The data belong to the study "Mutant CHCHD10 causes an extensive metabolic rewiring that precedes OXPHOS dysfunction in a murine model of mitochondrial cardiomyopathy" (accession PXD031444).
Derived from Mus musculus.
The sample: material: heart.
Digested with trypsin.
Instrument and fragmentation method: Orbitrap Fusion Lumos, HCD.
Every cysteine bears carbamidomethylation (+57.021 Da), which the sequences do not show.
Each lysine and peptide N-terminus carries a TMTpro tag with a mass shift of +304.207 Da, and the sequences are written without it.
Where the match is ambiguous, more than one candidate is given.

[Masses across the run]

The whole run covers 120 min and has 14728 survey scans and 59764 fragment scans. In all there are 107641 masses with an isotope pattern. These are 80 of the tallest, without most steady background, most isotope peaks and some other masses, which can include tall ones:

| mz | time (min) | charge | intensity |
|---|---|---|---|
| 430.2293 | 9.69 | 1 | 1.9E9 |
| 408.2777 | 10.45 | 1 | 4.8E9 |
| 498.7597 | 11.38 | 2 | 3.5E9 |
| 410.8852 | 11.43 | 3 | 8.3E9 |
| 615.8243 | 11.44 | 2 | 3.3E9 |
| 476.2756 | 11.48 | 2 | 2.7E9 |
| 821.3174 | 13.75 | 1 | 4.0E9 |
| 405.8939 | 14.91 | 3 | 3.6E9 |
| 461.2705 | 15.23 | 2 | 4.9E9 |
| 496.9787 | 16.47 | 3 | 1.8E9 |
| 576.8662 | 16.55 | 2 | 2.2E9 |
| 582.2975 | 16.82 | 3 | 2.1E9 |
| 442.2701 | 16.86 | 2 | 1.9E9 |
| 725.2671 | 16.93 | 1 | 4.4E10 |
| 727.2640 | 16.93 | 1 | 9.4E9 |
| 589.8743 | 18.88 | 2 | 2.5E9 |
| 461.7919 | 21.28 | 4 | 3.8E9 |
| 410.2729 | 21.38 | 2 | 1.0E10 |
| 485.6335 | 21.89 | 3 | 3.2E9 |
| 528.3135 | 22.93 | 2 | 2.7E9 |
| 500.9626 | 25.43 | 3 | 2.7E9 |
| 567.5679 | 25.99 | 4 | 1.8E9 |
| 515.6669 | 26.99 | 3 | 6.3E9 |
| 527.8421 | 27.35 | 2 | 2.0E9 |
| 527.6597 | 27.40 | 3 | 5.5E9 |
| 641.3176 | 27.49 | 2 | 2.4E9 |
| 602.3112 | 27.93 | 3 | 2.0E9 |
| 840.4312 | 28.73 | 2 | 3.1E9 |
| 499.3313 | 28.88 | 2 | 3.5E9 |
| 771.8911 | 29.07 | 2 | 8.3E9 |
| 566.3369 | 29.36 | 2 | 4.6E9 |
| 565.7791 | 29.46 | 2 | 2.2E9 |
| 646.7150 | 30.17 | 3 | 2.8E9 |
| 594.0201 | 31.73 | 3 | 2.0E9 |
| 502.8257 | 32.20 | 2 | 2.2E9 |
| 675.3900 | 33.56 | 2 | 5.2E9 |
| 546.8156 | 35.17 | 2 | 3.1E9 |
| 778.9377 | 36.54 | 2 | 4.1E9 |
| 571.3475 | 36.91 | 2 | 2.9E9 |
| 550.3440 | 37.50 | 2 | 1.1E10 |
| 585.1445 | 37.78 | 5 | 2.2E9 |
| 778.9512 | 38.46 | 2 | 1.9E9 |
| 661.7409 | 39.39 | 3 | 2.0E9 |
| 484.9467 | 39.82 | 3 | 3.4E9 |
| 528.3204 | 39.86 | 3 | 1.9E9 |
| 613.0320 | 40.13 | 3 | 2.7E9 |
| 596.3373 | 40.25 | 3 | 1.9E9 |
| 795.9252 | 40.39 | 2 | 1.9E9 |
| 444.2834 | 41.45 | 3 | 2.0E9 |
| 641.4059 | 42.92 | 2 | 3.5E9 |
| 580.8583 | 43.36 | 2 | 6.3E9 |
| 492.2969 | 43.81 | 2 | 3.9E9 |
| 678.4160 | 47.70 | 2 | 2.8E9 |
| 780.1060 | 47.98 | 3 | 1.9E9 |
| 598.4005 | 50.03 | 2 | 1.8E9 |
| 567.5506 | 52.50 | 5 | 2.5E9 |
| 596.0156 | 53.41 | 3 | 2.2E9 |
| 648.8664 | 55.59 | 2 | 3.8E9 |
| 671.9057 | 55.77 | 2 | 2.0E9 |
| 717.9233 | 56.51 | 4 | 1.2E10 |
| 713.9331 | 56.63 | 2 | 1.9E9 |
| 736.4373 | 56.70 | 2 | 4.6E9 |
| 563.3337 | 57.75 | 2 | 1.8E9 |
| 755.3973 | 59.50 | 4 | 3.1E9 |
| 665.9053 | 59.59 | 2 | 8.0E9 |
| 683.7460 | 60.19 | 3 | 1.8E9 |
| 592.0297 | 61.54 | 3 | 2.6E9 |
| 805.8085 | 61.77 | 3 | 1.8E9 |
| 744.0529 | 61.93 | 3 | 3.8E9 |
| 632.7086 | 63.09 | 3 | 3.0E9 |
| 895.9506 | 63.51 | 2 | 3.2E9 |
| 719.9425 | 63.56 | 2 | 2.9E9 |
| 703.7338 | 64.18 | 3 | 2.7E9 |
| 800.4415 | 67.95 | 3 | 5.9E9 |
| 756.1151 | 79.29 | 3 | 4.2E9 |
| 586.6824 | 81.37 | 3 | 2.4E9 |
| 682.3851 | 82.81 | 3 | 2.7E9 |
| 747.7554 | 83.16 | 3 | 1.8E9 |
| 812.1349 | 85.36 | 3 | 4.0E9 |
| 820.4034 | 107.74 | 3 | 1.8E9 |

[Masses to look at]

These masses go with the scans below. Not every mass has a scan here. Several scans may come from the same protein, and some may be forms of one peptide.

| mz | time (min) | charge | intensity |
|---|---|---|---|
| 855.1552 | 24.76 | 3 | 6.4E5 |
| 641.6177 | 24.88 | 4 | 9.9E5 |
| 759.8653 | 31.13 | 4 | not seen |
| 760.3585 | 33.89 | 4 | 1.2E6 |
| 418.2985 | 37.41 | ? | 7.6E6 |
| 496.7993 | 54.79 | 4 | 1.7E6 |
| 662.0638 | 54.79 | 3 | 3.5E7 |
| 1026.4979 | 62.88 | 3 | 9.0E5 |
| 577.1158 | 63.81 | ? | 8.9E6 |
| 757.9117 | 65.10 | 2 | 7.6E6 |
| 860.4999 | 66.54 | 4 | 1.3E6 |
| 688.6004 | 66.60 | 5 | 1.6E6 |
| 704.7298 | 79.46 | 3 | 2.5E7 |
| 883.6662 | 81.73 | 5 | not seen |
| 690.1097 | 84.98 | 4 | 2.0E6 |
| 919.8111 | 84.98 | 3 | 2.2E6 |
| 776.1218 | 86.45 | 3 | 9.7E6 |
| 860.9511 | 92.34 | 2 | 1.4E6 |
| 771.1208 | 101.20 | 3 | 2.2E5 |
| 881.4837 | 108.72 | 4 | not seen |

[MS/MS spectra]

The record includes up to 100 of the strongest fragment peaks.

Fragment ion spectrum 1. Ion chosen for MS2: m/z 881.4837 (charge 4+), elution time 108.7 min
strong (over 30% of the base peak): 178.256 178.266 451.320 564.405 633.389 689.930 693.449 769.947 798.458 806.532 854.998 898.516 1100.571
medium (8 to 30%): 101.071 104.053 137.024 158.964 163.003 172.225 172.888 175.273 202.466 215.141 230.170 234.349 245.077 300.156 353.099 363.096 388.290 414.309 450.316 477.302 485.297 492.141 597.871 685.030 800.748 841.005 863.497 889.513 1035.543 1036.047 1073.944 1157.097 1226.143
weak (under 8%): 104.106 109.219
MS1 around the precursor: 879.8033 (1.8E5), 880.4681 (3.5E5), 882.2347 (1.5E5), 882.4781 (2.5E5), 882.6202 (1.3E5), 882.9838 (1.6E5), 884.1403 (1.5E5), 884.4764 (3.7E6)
Peak assignments: 451.320 is y1, 564.405 is y2, 693.449 is y3, 806.532 is y4, 477.302 is b3^2+, 597.871 is b5^2+, 633.389 is b6^2+, 689.930 is b7^2+, 769.947 is b8^2+, 798.458 is b9^2+, 854.998 is b10^2+, 898.516 is b11^2+, 1036.047 is b13^2+, 1100.571 is b14^2+, 889.513 is b11-18^2+, 245.077 is DE internal, 363.096 is SCD internal, 492.141 is SCDE internal, 101.071 is immonium Q, 104.053 is immonium M
Assignment: TKDLQAICGLSCDELSSMVLELK
How sure: high

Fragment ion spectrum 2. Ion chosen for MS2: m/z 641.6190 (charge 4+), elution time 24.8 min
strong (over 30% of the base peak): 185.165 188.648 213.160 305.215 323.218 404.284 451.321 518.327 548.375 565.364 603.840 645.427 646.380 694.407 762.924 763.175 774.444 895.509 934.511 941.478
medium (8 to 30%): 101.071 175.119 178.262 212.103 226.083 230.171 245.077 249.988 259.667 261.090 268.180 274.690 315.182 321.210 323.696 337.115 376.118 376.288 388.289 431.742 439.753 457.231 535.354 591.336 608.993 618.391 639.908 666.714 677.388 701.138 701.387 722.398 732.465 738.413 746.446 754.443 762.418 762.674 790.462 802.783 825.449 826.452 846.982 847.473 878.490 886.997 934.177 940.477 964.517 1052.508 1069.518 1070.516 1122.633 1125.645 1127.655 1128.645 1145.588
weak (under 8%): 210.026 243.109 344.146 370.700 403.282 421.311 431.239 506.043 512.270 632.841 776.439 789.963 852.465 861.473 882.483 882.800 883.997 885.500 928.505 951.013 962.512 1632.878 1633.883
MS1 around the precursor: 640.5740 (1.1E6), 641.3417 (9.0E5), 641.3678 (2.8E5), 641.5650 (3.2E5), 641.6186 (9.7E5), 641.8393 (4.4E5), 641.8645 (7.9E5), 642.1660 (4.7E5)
Peak assignments: 451.321 is y1, 548.375 is y2, 274.690 is y2^2+, 645.427 is y3, 323.218 is y3^2+, 732.465 is y4, 639.908 is y6^2+, 754.443 is y8^2+, 789.963 is y9^2+, 846.982 is y10^2+, 895.509 is y11^2+, 404.284 is b1, 518.327 is b2, 646.380 is b3, 774.444 is b4, 886.997 is y11-17^2+, 951.013 is b12-18^2+, 376.288 is a1, 618.391 is a3, 746.446 is a4, 101.071 is immonium Q, 305.215 is whole tag, 790.462 is y9^2+ isotope
Assignment: VNQQPNANDKNSPPK
How sure: high

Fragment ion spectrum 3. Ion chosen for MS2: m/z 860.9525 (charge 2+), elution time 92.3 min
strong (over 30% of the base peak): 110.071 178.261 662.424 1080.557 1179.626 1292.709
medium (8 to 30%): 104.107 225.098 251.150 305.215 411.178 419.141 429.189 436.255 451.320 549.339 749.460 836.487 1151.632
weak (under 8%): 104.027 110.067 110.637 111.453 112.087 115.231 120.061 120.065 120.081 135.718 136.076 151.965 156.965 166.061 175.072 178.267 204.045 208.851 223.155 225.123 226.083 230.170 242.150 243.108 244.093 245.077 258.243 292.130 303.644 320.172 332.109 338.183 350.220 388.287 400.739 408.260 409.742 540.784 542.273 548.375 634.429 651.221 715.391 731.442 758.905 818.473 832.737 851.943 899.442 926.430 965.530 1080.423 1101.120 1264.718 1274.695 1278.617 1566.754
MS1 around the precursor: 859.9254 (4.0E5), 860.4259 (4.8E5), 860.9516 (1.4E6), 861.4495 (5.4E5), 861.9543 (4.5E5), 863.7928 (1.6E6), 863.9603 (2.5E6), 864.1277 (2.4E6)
Peak assignments: 292.130 is y2, 429.189 is y3, 542.273 is y4, 436.255 is b1, 549.339 is b2, 662.424 is b3, 749.460 is b4, 836.487 is b5, 965.530 is b6, 1080.557 is b7, 1179.626 is b8, 1292.709 is b9, 715.391 is b10^2+, 758.905 is b11^2+, 411.178 is y3-18, 731.442 is b4-18, 818.473 is b5-18, 1274.695 is b9-18, 408.260 is a1, 634.429 is a3, 1151.632 is a8, 1264.718 is a9, 851.943 is precursor-18^2+, 175.072 is SS internal, 223.155 is LH-28 internal, 225.098 is HS internal, 245.077 is ED internal, 251.150 is LH internal, 320.172 is LHS-18 internal, 332.109 is SED internal, 338.183 is LHS internal, 350.220 is VLH internal, 419.141 is SSED internal, 110.071 is immonium H, 305.215 is whole tag
Assignment: MLISSEDVLHSW
How sure: high

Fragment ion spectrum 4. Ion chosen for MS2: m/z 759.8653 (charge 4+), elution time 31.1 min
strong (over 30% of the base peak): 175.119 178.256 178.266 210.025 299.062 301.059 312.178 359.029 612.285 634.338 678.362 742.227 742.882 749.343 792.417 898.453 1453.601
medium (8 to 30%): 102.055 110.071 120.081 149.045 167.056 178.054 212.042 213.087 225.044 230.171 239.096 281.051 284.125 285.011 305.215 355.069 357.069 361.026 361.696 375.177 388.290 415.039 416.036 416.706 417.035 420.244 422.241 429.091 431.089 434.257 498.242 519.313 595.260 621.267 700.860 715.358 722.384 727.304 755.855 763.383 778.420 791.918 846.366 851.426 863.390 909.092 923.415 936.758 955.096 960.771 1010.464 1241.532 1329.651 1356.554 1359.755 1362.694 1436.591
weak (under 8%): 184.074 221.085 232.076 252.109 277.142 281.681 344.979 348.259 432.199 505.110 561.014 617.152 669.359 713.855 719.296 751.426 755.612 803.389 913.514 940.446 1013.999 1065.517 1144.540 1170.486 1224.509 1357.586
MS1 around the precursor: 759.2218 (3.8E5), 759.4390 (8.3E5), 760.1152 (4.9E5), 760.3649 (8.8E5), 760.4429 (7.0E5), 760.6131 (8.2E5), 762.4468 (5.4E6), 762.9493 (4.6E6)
Peak assignments: 175.119 is y1, 312.178 is y2, 498.242 is y4, 612.285 is y5, 749.343 is y6, 375.177 is y6^2+, 863.390 is y7, 432.199 is y7^2+, 1010.464 is y8, 1170.486 is y9, 1241.532 is y10, 621.267 is y10^2+, 1356.554 is y11, 1453.601 is y12, 727.304 is y12^2+, 420.244 is b1, 519.313 is b2, 634.338 is b3, 763.383 is b4, 923.415 is b5, 678.362 is b6^2+, 742.882 is b7^2+, 792.417 is b8^2+, 898.453 is b10^2+, 1013.999 is b12^2+, 1144.540 is b14^2+, 909.092 is b18^3+, 595.260 is y5-17, 846.366 is y7-17, 1224.509 is y10-17, 1436.591 is y12-17, 669.359 is b6-18^2+, 755.612 is precursor-17^4+, 213.087 is PD internal, 232.076 is AC internal, 252.109 is NH internal, 284.125 is PDA internal, 722.384 is ECK internal, 851.426 is ECKE internal, 102.055 is immonium E, 110.071 is immonium H, 120.081 is immonium F, 305.215 is whole tag
Assignment: DVDECKEVPDACFNHNGEHR
How sure: high

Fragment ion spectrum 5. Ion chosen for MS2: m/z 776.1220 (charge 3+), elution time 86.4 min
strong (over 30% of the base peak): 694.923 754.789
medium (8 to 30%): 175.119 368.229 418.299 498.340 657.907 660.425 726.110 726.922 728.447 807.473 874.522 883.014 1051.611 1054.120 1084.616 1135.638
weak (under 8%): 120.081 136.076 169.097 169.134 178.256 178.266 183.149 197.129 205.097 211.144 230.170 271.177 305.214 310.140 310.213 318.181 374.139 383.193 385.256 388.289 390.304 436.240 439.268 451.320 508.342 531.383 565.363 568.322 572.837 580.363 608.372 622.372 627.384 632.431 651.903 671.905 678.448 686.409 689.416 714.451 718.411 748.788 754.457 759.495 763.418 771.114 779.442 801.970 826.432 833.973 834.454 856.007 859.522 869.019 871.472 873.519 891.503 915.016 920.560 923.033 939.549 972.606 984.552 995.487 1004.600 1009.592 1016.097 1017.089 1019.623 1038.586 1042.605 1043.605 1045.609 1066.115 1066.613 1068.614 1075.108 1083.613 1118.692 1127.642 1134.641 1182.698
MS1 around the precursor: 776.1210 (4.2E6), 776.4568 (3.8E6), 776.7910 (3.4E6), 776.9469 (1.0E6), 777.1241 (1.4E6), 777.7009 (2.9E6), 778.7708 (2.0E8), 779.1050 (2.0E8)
Peak assignments: 175.119 is y1, 385.256 is y3, 498.340 is y4, 627.384 is y5, 871.472 is y7, 436.240 is y7^2+, 984.552 is y8, 1182.698 is y10, 726.922 is y12^2+, 833.973 is y14^2+, 418.299 is b1, 531.383 is b2, 660.425 is b3, 759.495 is b4, 874.522 is b5, 572.837 is b7^2+, 622.372 is b8^2+, 671.905 is b9^2+, 728.447 is b10^2+, 915.016 is b13^2+, 271.177 is y2-17, 368.229 is y3-17, 807.473 is y7-64, 920.560 is y8-64, 1019.623 is y9-64, 1118.692 is y10-64, 694.923 is y12-64^2+, 718.411 is y12-17^2+, 801.970 is y14-64^2+, 1127.642 is b7-17, 390.304 is a1, 632.431 is a3, 754.789 is precursor-64^3+, 310.213 is VLP internal, 374.139 is PM(+15.99)E internal, 305.214 is whole tag
Assignment: LLEVDNRVVLPM(+15.99)ELPIR
How sure: high

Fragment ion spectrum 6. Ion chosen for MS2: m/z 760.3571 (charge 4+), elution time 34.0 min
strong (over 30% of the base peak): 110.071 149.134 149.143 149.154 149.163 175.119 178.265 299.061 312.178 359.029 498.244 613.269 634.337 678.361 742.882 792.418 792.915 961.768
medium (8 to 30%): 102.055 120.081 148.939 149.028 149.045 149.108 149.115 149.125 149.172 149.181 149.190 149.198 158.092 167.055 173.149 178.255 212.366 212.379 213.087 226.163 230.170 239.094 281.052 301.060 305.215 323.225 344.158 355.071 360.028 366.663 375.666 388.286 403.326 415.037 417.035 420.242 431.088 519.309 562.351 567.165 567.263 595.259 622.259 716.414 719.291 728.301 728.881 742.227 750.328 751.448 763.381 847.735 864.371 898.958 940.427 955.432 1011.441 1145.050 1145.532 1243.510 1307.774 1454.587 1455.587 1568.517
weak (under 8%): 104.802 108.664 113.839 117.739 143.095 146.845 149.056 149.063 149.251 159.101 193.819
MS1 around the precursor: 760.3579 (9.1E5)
Peak assignments: 175.119 is y1, 312.178 is y2, 498.244 is y4, 613.269 is y5, 750.328 is y6, 375.666 is y6^2+, 864.371 is y7, 1011.441 is y8, 1454.587 is y12, 420.242 is b1, 519.309 is b2, 634.337 is b3, 763.381 is b4, 678.361 is b6^2+, 742.882 is b7^2+, 792.418 is b8^2+, 158.092 is y1-17, 595.259 is y5-18, 366.663 is y6-18^2+, 719.291 is y12-17^2+, 102.055 is immonium E, 110.071 is immonium H, 120.081 is immonium F, 305.215 is whole tag, 792.915 is b8^2+ isotope, 1455.587 is y12 isotope
Assignment: DVDECKEVPDACFNHN(+0.98)GEHR at M+1
How sure: fairly high

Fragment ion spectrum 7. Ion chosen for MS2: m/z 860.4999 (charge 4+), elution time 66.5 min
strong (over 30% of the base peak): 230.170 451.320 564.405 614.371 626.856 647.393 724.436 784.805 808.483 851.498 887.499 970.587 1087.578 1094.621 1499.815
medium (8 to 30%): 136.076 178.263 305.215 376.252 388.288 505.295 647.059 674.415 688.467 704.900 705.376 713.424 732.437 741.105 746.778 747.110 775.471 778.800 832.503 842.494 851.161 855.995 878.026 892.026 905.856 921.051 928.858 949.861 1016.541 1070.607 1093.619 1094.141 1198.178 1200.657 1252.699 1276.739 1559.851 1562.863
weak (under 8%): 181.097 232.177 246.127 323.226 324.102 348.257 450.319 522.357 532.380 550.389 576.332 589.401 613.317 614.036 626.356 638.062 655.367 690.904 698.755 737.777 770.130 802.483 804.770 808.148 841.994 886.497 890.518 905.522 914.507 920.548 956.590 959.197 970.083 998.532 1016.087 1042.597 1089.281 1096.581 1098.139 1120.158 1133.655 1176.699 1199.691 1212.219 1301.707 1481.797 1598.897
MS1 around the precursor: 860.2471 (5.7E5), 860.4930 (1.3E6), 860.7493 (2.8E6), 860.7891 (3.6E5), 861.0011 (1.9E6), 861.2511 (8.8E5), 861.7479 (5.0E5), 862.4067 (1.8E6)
Peak assignments: 451.320 is y1, 564.405 is y2, 724.436 is y3, 887.499 is y4, 1016.541 is y5, 1087.578 is y6, 1200.657 is y7, 1301.707 is y8, 1499.815 is y10, 1016.087 is y12^2+, 1094.141 is y14^2+, 376.252 is b1, 505.295 is b2, 576.332 is b3, 705.376 is b4, 1252.699 is b6, 626.856 is b6^2+, 655.367 is b7^2+, 704.900 is b8^2+, 921.051 is b9^2+, 614.371 is b9^3+, 970.587 is b10^2+, 647.393 is b10^3+, 713.424 is b12^3+, 1120.158 is b13^2+, 747.110 is b13^3+, 1176.699 is b14^2+, 784.805 is b14^3+, 1212.219 is b15^2+, 808.483 is b15^3+, 1276.739 is b16^2+, 851.498 is b16^3+, 905.856 is b17^3+, 959.197 is b18^3+, 998.532 is y5-18, 1481.797 is y10-18, 348.257 is a1, 855.995 is precursor-18^4+, 324.102 is YC internal, 532.380 is VK internal, 589.401 is GVK internal, 613.317 is PTTLAE internal, 688.467 is GVKV internal, 136.076 is immonium Y, 305.215 is whole tag
Assignment: AEAEKDGVKVPTTLAEYCIK
How sure: high

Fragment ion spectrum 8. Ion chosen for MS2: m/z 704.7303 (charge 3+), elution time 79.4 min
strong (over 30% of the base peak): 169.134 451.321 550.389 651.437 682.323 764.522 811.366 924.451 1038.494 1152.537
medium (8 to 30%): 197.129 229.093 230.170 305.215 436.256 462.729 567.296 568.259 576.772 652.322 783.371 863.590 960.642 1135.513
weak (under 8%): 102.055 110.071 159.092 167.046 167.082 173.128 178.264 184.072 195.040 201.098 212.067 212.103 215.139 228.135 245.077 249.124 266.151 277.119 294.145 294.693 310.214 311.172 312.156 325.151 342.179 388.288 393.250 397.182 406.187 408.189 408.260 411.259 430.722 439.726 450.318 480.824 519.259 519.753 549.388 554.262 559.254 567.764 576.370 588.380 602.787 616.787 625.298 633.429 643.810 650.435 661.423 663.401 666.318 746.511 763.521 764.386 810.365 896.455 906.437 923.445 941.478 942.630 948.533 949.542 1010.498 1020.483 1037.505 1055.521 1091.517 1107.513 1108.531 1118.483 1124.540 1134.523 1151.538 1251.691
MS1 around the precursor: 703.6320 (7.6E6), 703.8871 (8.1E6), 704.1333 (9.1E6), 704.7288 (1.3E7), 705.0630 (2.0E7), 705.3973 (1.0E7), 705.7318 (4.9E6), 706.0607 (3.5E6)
Peak assignments: 451.321 is y1, 550.389 is y2, 651.437 is y3, 764.522 is y4, 863.590 is y5, 960.642 is y6, 480.824 is y6^2+, 436.256 is b1, 567.296 is b2, 682.323 is b3, 811.366 is b4, 924.451 is b5, 1038.494 is b6, 1152.537 is b7, 633.429 is y3-18, 746.511 is y4-18, 942.630 is y6-18, 906.437 is b5-18, 1020.483 is b6-18, 1134.523 is b7-18, 1135.513 is b7-17, 408.260 is a1, 783.371 is a4, 896.455 is a5, 1010.498 is a6, 1124.540 is a7, 169.134 is PV-28 internal, 197.129 is PV internal, 201.098 is NN-28 internal, 212.103 is NP internal, 215.139 is LT internal, 228.135 is IN internal, 229.093 is NN internal, 245.077 is DE internal, 310.214 is PVL internal, 311.172 is NPV internal, 342.179 is INN internal, 411.259 is PVLT internal, 102.055 is immonium E, 305.215 is whole tag
Assignment: MMDEINNPVLTVK
How sure: high

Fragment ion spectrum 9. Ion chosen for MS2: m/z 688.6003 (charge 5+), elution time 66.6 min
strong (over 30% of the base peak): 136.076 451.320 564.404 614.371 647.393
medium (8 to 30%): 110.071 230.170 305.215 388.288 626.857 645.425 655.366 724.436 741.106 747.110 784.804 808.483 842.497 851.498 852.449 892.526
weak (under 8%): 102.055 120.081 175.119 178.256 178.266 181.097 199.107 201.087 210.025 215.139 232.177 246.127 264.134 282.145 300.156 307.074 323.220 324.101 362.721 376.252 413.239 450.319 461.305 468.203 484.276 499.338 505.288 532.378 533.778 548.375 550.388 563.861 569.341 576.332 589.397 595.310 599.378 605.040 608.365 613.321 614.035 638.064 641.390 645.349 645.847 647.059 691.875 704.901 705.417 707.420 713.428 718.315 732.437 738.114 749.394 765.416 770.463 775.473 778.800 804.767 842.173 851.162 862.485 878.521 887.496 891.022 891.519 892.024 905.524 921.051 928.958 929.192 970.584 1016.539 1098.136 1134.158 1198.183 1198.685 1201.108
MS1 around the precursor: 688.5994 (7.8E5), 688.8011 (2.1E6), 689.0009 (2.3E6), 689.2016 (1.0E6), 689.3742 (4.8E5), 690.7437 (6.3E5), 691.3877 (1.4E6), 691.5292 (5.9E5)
Same neutral mass as scan 7, at another charge and at about the same time. The peaks in common include scan 7's b14^3+, b15^3+, b16^3+, y1, y2, y3, y4 and y5.
Peak assignments: 451.320 is y1, 564.404 is y2, 724.436 is y3, 362.721 is y3^2+, 887.496 is y4, 1016.539 is y5, 376.252 is b1, 576.332 is b3, 569.341 is b5^2+, 626.857 is b6^2+, 655.366 is b7^2+, 704.901 is b8^2+, 921.051 is b9^2+, 614.371 is b9^3+, 970.584 is b10^2+, 647.393 is b10^3+, 713.428 is b12^3+, 747.110 is b13^3+, 784.804 is b14^3+, 808.483 is b15^3+, 851.498 is b16^3+, 181.097 is PT-18 internal, 199.107 is PT internal, 201.087 is EA internal, 215.139 is TL internal, 282.145 is PTT-18 internal, 300.156 is PTT internal, 324.101 is YC internal, 413.239 is PTTL internal, 484.276 is PTTLA internal, 532.378 is VK internal, 589.397 is GVK internal, 613.321 is PTTLAE internal, 102.055 is immonium E, 136.076 is immonium Y, 305.215 is whole tag
Assignment: AEAEKDGVKVPTTLAEYCIK
How sure: high

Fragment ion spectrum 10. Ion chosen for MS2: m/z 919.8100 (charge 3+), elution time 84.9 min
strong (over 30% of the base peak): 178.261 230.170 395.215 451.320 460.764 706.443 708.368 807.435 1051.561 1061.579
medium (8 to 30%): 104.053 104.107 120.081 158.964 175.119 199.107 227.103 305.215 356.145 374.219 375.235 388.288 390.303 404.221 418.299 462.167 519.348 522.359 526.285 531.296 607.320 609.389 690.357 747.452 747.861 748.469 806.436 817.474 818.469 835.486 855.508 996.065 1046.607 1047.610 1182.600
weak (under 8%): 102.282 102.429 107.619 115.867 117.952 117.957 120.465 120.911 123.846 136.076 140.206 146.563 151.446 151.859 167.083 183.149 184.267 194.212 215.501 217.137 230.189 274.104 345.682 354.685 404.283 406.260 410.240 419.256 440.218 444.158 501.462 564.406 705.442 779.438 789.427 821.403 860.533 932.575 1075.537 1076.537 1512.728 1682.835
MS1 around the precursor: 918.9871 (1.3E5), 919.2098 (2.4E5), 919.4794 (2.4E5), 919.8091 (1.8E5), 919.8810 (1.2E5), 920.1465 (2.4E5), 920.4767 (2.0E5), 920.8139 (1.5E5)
Peak assignments: 451.320 is y1, 522.359 is y2, 609.389 is y3, 706.443 is y4, 835.486 is y5, 1061.579 is y7, 531.296 is y7^2+, 419.256 is b1, 607.320 is b3, 708.368 is b4, 807.435 is b5, 1051.561 is b7, 1182.600 is b8, 1512.728 is b12, 817.474 is y5-18, 690.357 is b4-18, 789.427 is b5-18, 779.438 is a5, 199.107 is PE-28 internal, 227.103 is PE internal, 274.104 is SAD internal, 356.145 is PEE internal, 104.053 is immonium M, 305.215 is whole tag
Assignment: NGMTVLMMGSADALPEEPSAK
How sure: high

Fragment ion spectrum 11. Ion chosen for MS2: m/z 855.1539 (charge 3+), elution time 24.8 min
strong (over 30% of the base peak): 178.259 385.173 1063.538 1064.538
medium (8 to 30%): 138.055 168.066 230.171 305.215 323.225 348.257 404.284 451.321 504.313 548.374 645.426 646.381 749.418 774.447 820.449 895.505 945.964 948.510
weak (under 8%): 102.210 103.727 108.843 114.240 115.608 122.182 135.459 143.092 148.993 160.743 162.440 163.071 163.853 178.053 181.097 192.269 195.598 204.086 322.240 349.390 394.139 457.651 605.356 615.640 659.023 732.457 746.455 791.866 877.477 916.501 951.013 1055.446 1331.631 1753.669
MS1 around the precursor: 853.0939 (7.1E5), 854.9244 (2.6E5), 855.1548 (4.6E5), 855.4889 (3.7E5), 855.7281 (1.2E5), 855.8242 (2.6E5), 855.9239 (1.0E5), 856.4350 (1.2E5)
Same neutral mass as scan 2, in a different charge state and at about the same time. The peaks in common include scan 2's b1, b3, b4, y1, y2, y3, y4 and y11^2+.
Peak assignments: 451.321 is y1, 548.374 is y2, 645.426 is y3, 732.457 is y4, 895.505 is y11^2+, 404.284 is b1, 646.381 is b3, 774.447 is b4, 916.501 is b11^2+, 951.013 is b12-18^2+, 746.455 is a4, 305.215 is whole tag
Assignment: VNQQPNANDKNSPPK
How sure: high

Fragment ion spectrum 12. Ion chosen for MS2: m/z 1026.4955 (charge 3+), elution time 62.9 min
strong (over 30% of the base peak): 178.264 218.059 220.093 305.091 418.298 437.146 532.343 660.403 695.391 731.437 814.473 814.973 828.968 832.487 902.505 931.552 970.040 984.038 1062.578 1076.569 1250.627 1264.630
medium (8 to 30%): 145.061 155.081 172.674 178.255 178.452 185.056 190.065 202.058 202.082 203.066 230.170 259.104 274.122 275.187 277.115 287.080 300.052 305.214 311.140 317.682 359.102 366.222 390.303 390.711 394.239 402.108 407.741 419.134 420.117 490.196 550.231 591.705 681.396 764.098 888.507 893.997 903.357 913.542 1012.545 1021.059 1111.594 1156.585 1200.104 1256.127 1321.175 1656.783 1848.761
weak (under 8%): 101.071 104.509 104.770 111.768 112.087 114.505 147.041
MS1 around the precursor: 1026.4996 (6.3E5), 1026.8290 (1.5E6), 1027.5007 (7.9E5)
Peak assignments: 220.093 is y2, 277.115 is y3, 437.146 is y4, 550.231 is y5, 418.298 is b1, 532.343 is b2, 660.403 is b3, 731.437 is b4, 832.487 is b5, 931.552 is b6, 695.391 is b10^2+, 828.968 is b13^2+, 902.505 is b14^2+, 984.038 is b15^2+, 1012.545 is b16^2+, 1076.569 is b17^2+, 1156.585 is b18^2+, 1200.104 is b19^2+, 1264.630 is b20^2+, 1321.175 is b21^2+, 202.082 is y2-18, 203.066 is y2-17, 259.104 is y3-18, 419.134 is y4-18, 420.117 is y4-17, 814.473 is b5-18, 913.542 is b6-18, 893.997 is b14-17^2+, 1256.127 is b20-17^2+, 390.303 is a1, 145.061 is GS internal, 155.081 is PG internal, 190.065 is CG-28 internal, 218.059 is CG internal, 274.122 is IC internal, 287.080 is CGS-18 internal, 305.091 is CGS internal, 311.140 is FY internal, 490.196 is CSEI internal, 101.071 is immonium Q, 112.087 is immonium R-17, 305.214 is whole tag
Assignment: LNQATVTSNRPGLFYGQCSEICGSN
How sure: high

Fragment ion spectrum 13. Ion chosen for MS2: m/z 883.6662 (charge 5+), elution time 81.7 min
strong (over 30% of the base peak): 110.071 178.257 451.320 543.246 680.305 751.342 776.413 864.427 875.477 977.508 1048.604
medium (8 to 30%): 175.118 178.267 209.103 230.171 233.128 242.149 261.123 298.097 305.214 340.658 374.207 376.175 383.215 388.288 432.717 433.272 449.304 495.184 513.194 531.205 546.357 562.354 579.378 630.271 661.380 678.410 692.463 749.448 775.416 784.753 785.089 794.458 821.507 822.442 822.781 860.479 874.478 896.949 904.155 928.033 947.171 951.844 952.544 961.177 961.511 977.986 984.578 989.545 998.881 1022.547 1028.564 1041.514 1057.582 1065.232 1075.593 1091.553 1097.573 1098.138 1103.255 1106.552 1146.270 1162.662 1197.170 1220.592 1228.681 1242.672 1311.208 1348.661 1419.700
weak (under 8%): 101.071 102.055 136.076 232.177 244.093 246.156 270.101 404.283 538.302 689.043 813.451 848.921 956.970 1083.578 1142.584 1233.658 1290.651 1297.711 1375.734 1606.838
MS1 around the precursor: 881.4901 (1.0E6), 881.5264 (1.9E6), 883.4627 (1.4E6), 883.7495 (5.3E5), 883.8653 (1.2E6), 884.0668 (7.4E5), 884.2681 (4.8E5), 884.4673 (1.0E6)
Peak assignments: 175.118 is y1, 246.156 is y2, 383.215 is y3, 543.246 is y4, 680.305 is y5, 340.658 is y5^2+, 751.342 is y6, 376.175 is y6^2+, 864.427 is y7, 432.717 is y7^2+, 977.508 is y8, 1106.552 is y9, 1220.592 is y10, 1348.661 is y11, 1419.700 is y12, 896.949 is y15^2+, 1142.584 is y30^3+, 433.272 is b1, 546.357 is b2, 661.380 is b3, 776.413 is b4, 875.477 is b5, 1075.593 is b7, 794.458 is b12^2+, 928.033 is b15^2+, 984.578 is b16^2+, 1048.604 is b17^2+, 1098.138 is b18^2+, 1162.662 is b19^2+, 1242.672 is b20^2+, 1311.208 is b21^2+, 874.478 is b21^3+, 961.177 is b23^3+, 998.881 is b24^3+, 1022.547 is b25^3+, 1065.232 is b26^3+, 1103.255 is b27^3+, 1146.270 is b28^3+, 956.970 is y16-17^2+, 1057.582 is b7-18, 1228.681 is b9-17, 1233.658 is b20-18^2+, 209.103 is AH internal, 233.128 is PY-28 internal, 242.149 is LQ internal, 244.093 is NE internal, 261.123 is PY internal, 270.101 is CH-28 internal, 298.097 is CH internal, 374.207 is PYL internal, 101.071 is immonium Q, 102.055 is immonium E, 110.071 is immonium H, 136.076 is immonium Y, 305.214 is whole tag, 961.511 is b23^3+ isotope
Assignment: QIDDVLSVASVRPAVLQVECHPYLAQNELIAHCHAR at M+1
How sure: high

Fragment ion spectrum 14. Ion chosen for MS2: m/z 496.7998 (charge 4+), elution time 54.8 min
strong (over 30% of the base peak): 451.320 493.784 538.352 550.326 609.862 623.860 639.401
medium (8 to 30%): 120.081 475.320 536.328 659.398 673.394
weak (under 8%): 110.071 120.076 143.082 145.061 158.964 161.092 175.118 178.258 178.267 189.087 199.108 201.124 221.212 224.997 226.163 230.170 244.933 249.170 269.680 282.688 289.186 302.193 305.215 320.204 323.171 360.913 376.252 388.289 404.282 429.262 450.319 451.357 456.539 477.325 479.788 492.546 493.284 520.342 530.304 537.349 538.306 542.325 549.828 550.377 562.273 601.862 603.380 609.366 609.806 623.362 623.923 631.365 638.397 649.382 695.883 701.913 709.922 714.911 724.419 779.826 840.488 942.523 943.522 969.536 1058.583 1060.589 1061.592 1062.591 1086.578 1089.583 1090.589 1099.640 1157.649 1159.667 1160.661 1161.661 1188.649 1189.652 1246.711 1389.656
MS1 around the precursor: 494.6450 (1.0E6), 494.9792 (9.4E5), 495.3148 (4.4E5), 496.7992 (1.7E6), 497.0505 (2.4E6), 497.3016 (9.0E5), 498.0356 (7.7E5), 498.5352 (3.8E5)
Peak assignments: 451.320 is y1, 226.163 is y1^2+, 538.352 is y2, 269.680 is y2^2+, 639.401 is y3, 320.204 is y3^2+, 376.252 is b1, 475.320 is b2, 429.262 is b5^2+, 493.784 is b6^2+, 1099.640 is b7, 550.326 is b7^2+, 1246.711 is b8, 623.860 is b8^2+, 673.394 is b9^2+, 520.342 is y2-18, 840.488 is b5-17, 969.536 is b6-17, 714.911 is b10-18^2+, 492.546 is precursor-17^4+, 161.092 is TS-28 internal, 189.087 is TS internal, 201.124 is VT internal, 120.081 is immonium F, 305.215 is whole tag
Assignment: AVPREELFVTSK
How sure: high

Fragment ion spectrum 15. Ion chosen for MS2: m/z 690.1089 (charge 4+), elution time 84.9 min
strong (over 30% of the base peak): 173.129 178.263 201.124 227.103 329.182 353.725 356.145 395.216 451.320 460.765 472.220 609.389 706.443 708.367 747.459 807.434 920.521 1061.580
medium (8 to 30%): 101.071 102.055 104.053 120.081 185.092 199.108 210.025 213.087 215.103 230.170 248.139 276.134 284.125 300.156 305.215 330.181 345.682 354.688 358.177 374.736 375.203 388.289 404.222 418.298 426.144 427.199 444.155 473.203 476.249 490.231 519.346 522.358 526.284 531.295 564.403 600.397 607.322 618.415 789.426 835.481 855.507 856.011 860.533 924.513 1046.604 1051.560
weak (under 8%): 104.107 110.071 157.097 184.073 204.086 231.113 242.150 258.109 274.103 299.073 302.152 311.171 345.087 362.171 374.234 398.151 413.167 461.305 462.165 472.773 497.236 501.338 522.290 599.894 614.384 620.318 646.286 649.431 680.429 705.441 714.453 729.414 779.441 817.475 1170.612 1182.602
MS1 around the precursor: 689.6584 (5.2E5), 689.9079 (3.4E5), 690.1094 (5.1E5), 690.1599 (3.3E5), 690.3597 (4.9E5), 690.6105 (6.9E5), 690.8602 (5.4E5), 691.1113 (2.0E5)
Same neutral mass as scan 10, at another charge and at about the same time. The peaks in common include scan 10's b8, y1, y2, y3, y4, y5, y7 and y7^2+.
Peak assignments: 451.320 is y1, 522.358 is y2, 609.389 is y3, 706.443 is y4, 353.725 is y4^2+, 835.481 is y5, 1061.580 is y7, 531.295 is y7^2+, 607.322 is b3, 708.367 is b4, 807.434 is b5, 920.521 is b6, 1051.560 is b7, 1182.602 is b8, 817.475 is y5-18, 522.290 is y7-18^2+, 789.426 is b5-18, 779.441 is a5, 258.109 is ADA internal, 274.103 is SAD internal, 300.156 is DAL internal, 356.145 is PEE internal, 102.055 is immonium E, 104.053 is immonium M, 305.215 is whole tag
Assignment: NGMTVLMMGSADALPEEPSAK
How sure: high

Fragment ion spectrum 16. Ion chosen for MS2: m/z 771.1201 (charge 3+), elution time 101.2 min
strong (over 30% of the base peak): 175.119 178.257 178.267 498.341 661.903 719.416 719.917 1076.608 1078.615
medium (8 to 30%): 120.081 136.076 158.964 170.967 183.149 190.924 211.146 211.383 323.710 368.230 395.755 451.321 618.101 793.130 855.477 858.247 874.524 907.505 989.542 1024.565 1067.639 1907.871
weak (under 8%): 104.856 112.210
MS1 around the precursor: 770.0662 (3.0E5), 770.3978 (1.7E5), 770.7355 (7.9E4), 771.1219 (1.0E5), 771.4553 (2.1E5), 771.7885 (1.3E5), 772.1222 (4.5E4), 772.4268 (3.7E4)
Against scan 5, this peptide measures about 15.01 Da lighter. Recurring here: that scan's b5, y1 and y4. Shifted by that mass, divided by the ion's charge: scan 5's b13^2+ to 907.505, y12^2+ to 719.416.
Peak assignments: 175.119 is y1, 498.341 is y4, 855.477 is y7, 1067.639 is y9, 661.903 is y11^2+, 719.416 is y12^2+, 874.524 is b5, 989.542 is b6, 907.505 is b13^2+, 368.230 is y3-17, 719.917 is y12^2+ isotope
Assignment: LLEVDN(+0.98)RVVLPMELPIR
How sure: fairly high

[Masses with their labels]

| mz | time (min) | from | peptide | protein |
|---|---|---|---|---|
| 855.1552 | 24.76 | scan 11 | VNQQPNANDKNSPPK | Usp14 |
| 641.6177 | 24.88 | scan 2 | VNQQPNANDKNSPPK | Usp14 |
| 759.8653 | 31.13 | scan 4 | DVDECKEVPDACFNHNGEHR | Thbs1 |
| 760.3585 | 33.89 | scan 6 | DVDECKEVPDACFNHN(+0.98)GEHR at M+1 | Thbs1 |
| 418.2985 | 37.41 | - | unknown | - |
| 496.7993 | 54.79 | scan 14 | AVPREELFVTSK | Akr1a1 |
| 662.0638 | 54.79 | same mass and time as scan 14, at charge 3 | AVPREELFVTSK | Akr1a1 |
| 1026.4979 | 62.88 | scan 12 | LNQATVTSNRPGLFYGQCSEICGSN | Mtco2 |
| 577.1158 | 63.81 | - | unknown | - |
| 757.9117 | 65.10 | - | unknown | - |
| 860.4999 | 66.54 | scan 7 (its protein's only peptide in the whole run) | AEAEKDGVKVPTTLAEYCIK | Ube2r2 (rests on one peptide) |
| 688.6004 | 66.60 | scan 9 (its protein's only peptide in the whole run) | AEAEKDGVKVPTTLAEYCIK | Ube2r2 (rests on one peptide) |
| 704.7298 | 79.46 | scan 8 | MMDEINNPVLTVK | Mtco2 |
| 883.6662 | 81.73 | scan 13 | QIDDVLSVASVRPAVLQVECHPYLAQNELIAHCHAR at M+1 | Akr1a1 |
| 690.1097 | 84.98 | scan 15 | NGMTVLMMGSADALPEEPSAK | Usp14 |
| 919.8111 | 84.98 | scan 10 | NGMTVLMMGSADALPEEPSAK | Usp14 |
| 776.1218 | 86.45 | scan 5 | LLEVDNRVVLPM(+15.99)ELPIR | Mtco2 |
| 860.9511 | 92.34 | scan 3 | MLISSEDVLHSW | Mtco2 |
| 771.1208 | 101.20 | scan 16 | LLEVDN(+0.98)RVVLPMELPIR | Mtco2 |
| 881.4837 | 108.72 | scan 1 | TKDLQAICGLSCDELSSMVLELK | Thbs1 |

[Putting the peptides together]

- Scans 1, 4 and 6: 2 peptides of Thrombospondin-1 (Thbs1, P35441). These scans cover residues 263-285 and 588-607 of its 1170 residues.
- Scans 2, 10, 11 and 15: 2 peptides of Ubiquitin carboxyl-terminal hydrolase 14 (Usp14, Q9JMA1). These scans cover residues 65-85 and 382-396 of its 493 residues.
- Scans 3, 5, 8, 12 and 16: 4 peptides of Cytochrome c oxidase subunit 2 (Mtco2, P00405). These scans cover residues 86-98, 135-163 and 179-203 of its 227 residues.
- Scans 13 and 14: 2 peptides of Aldo-keto reductase family 1 member A1 (Akr1a1, Q9JII6). These scans cover residues 69-80 and 168-203 of its 325 residues.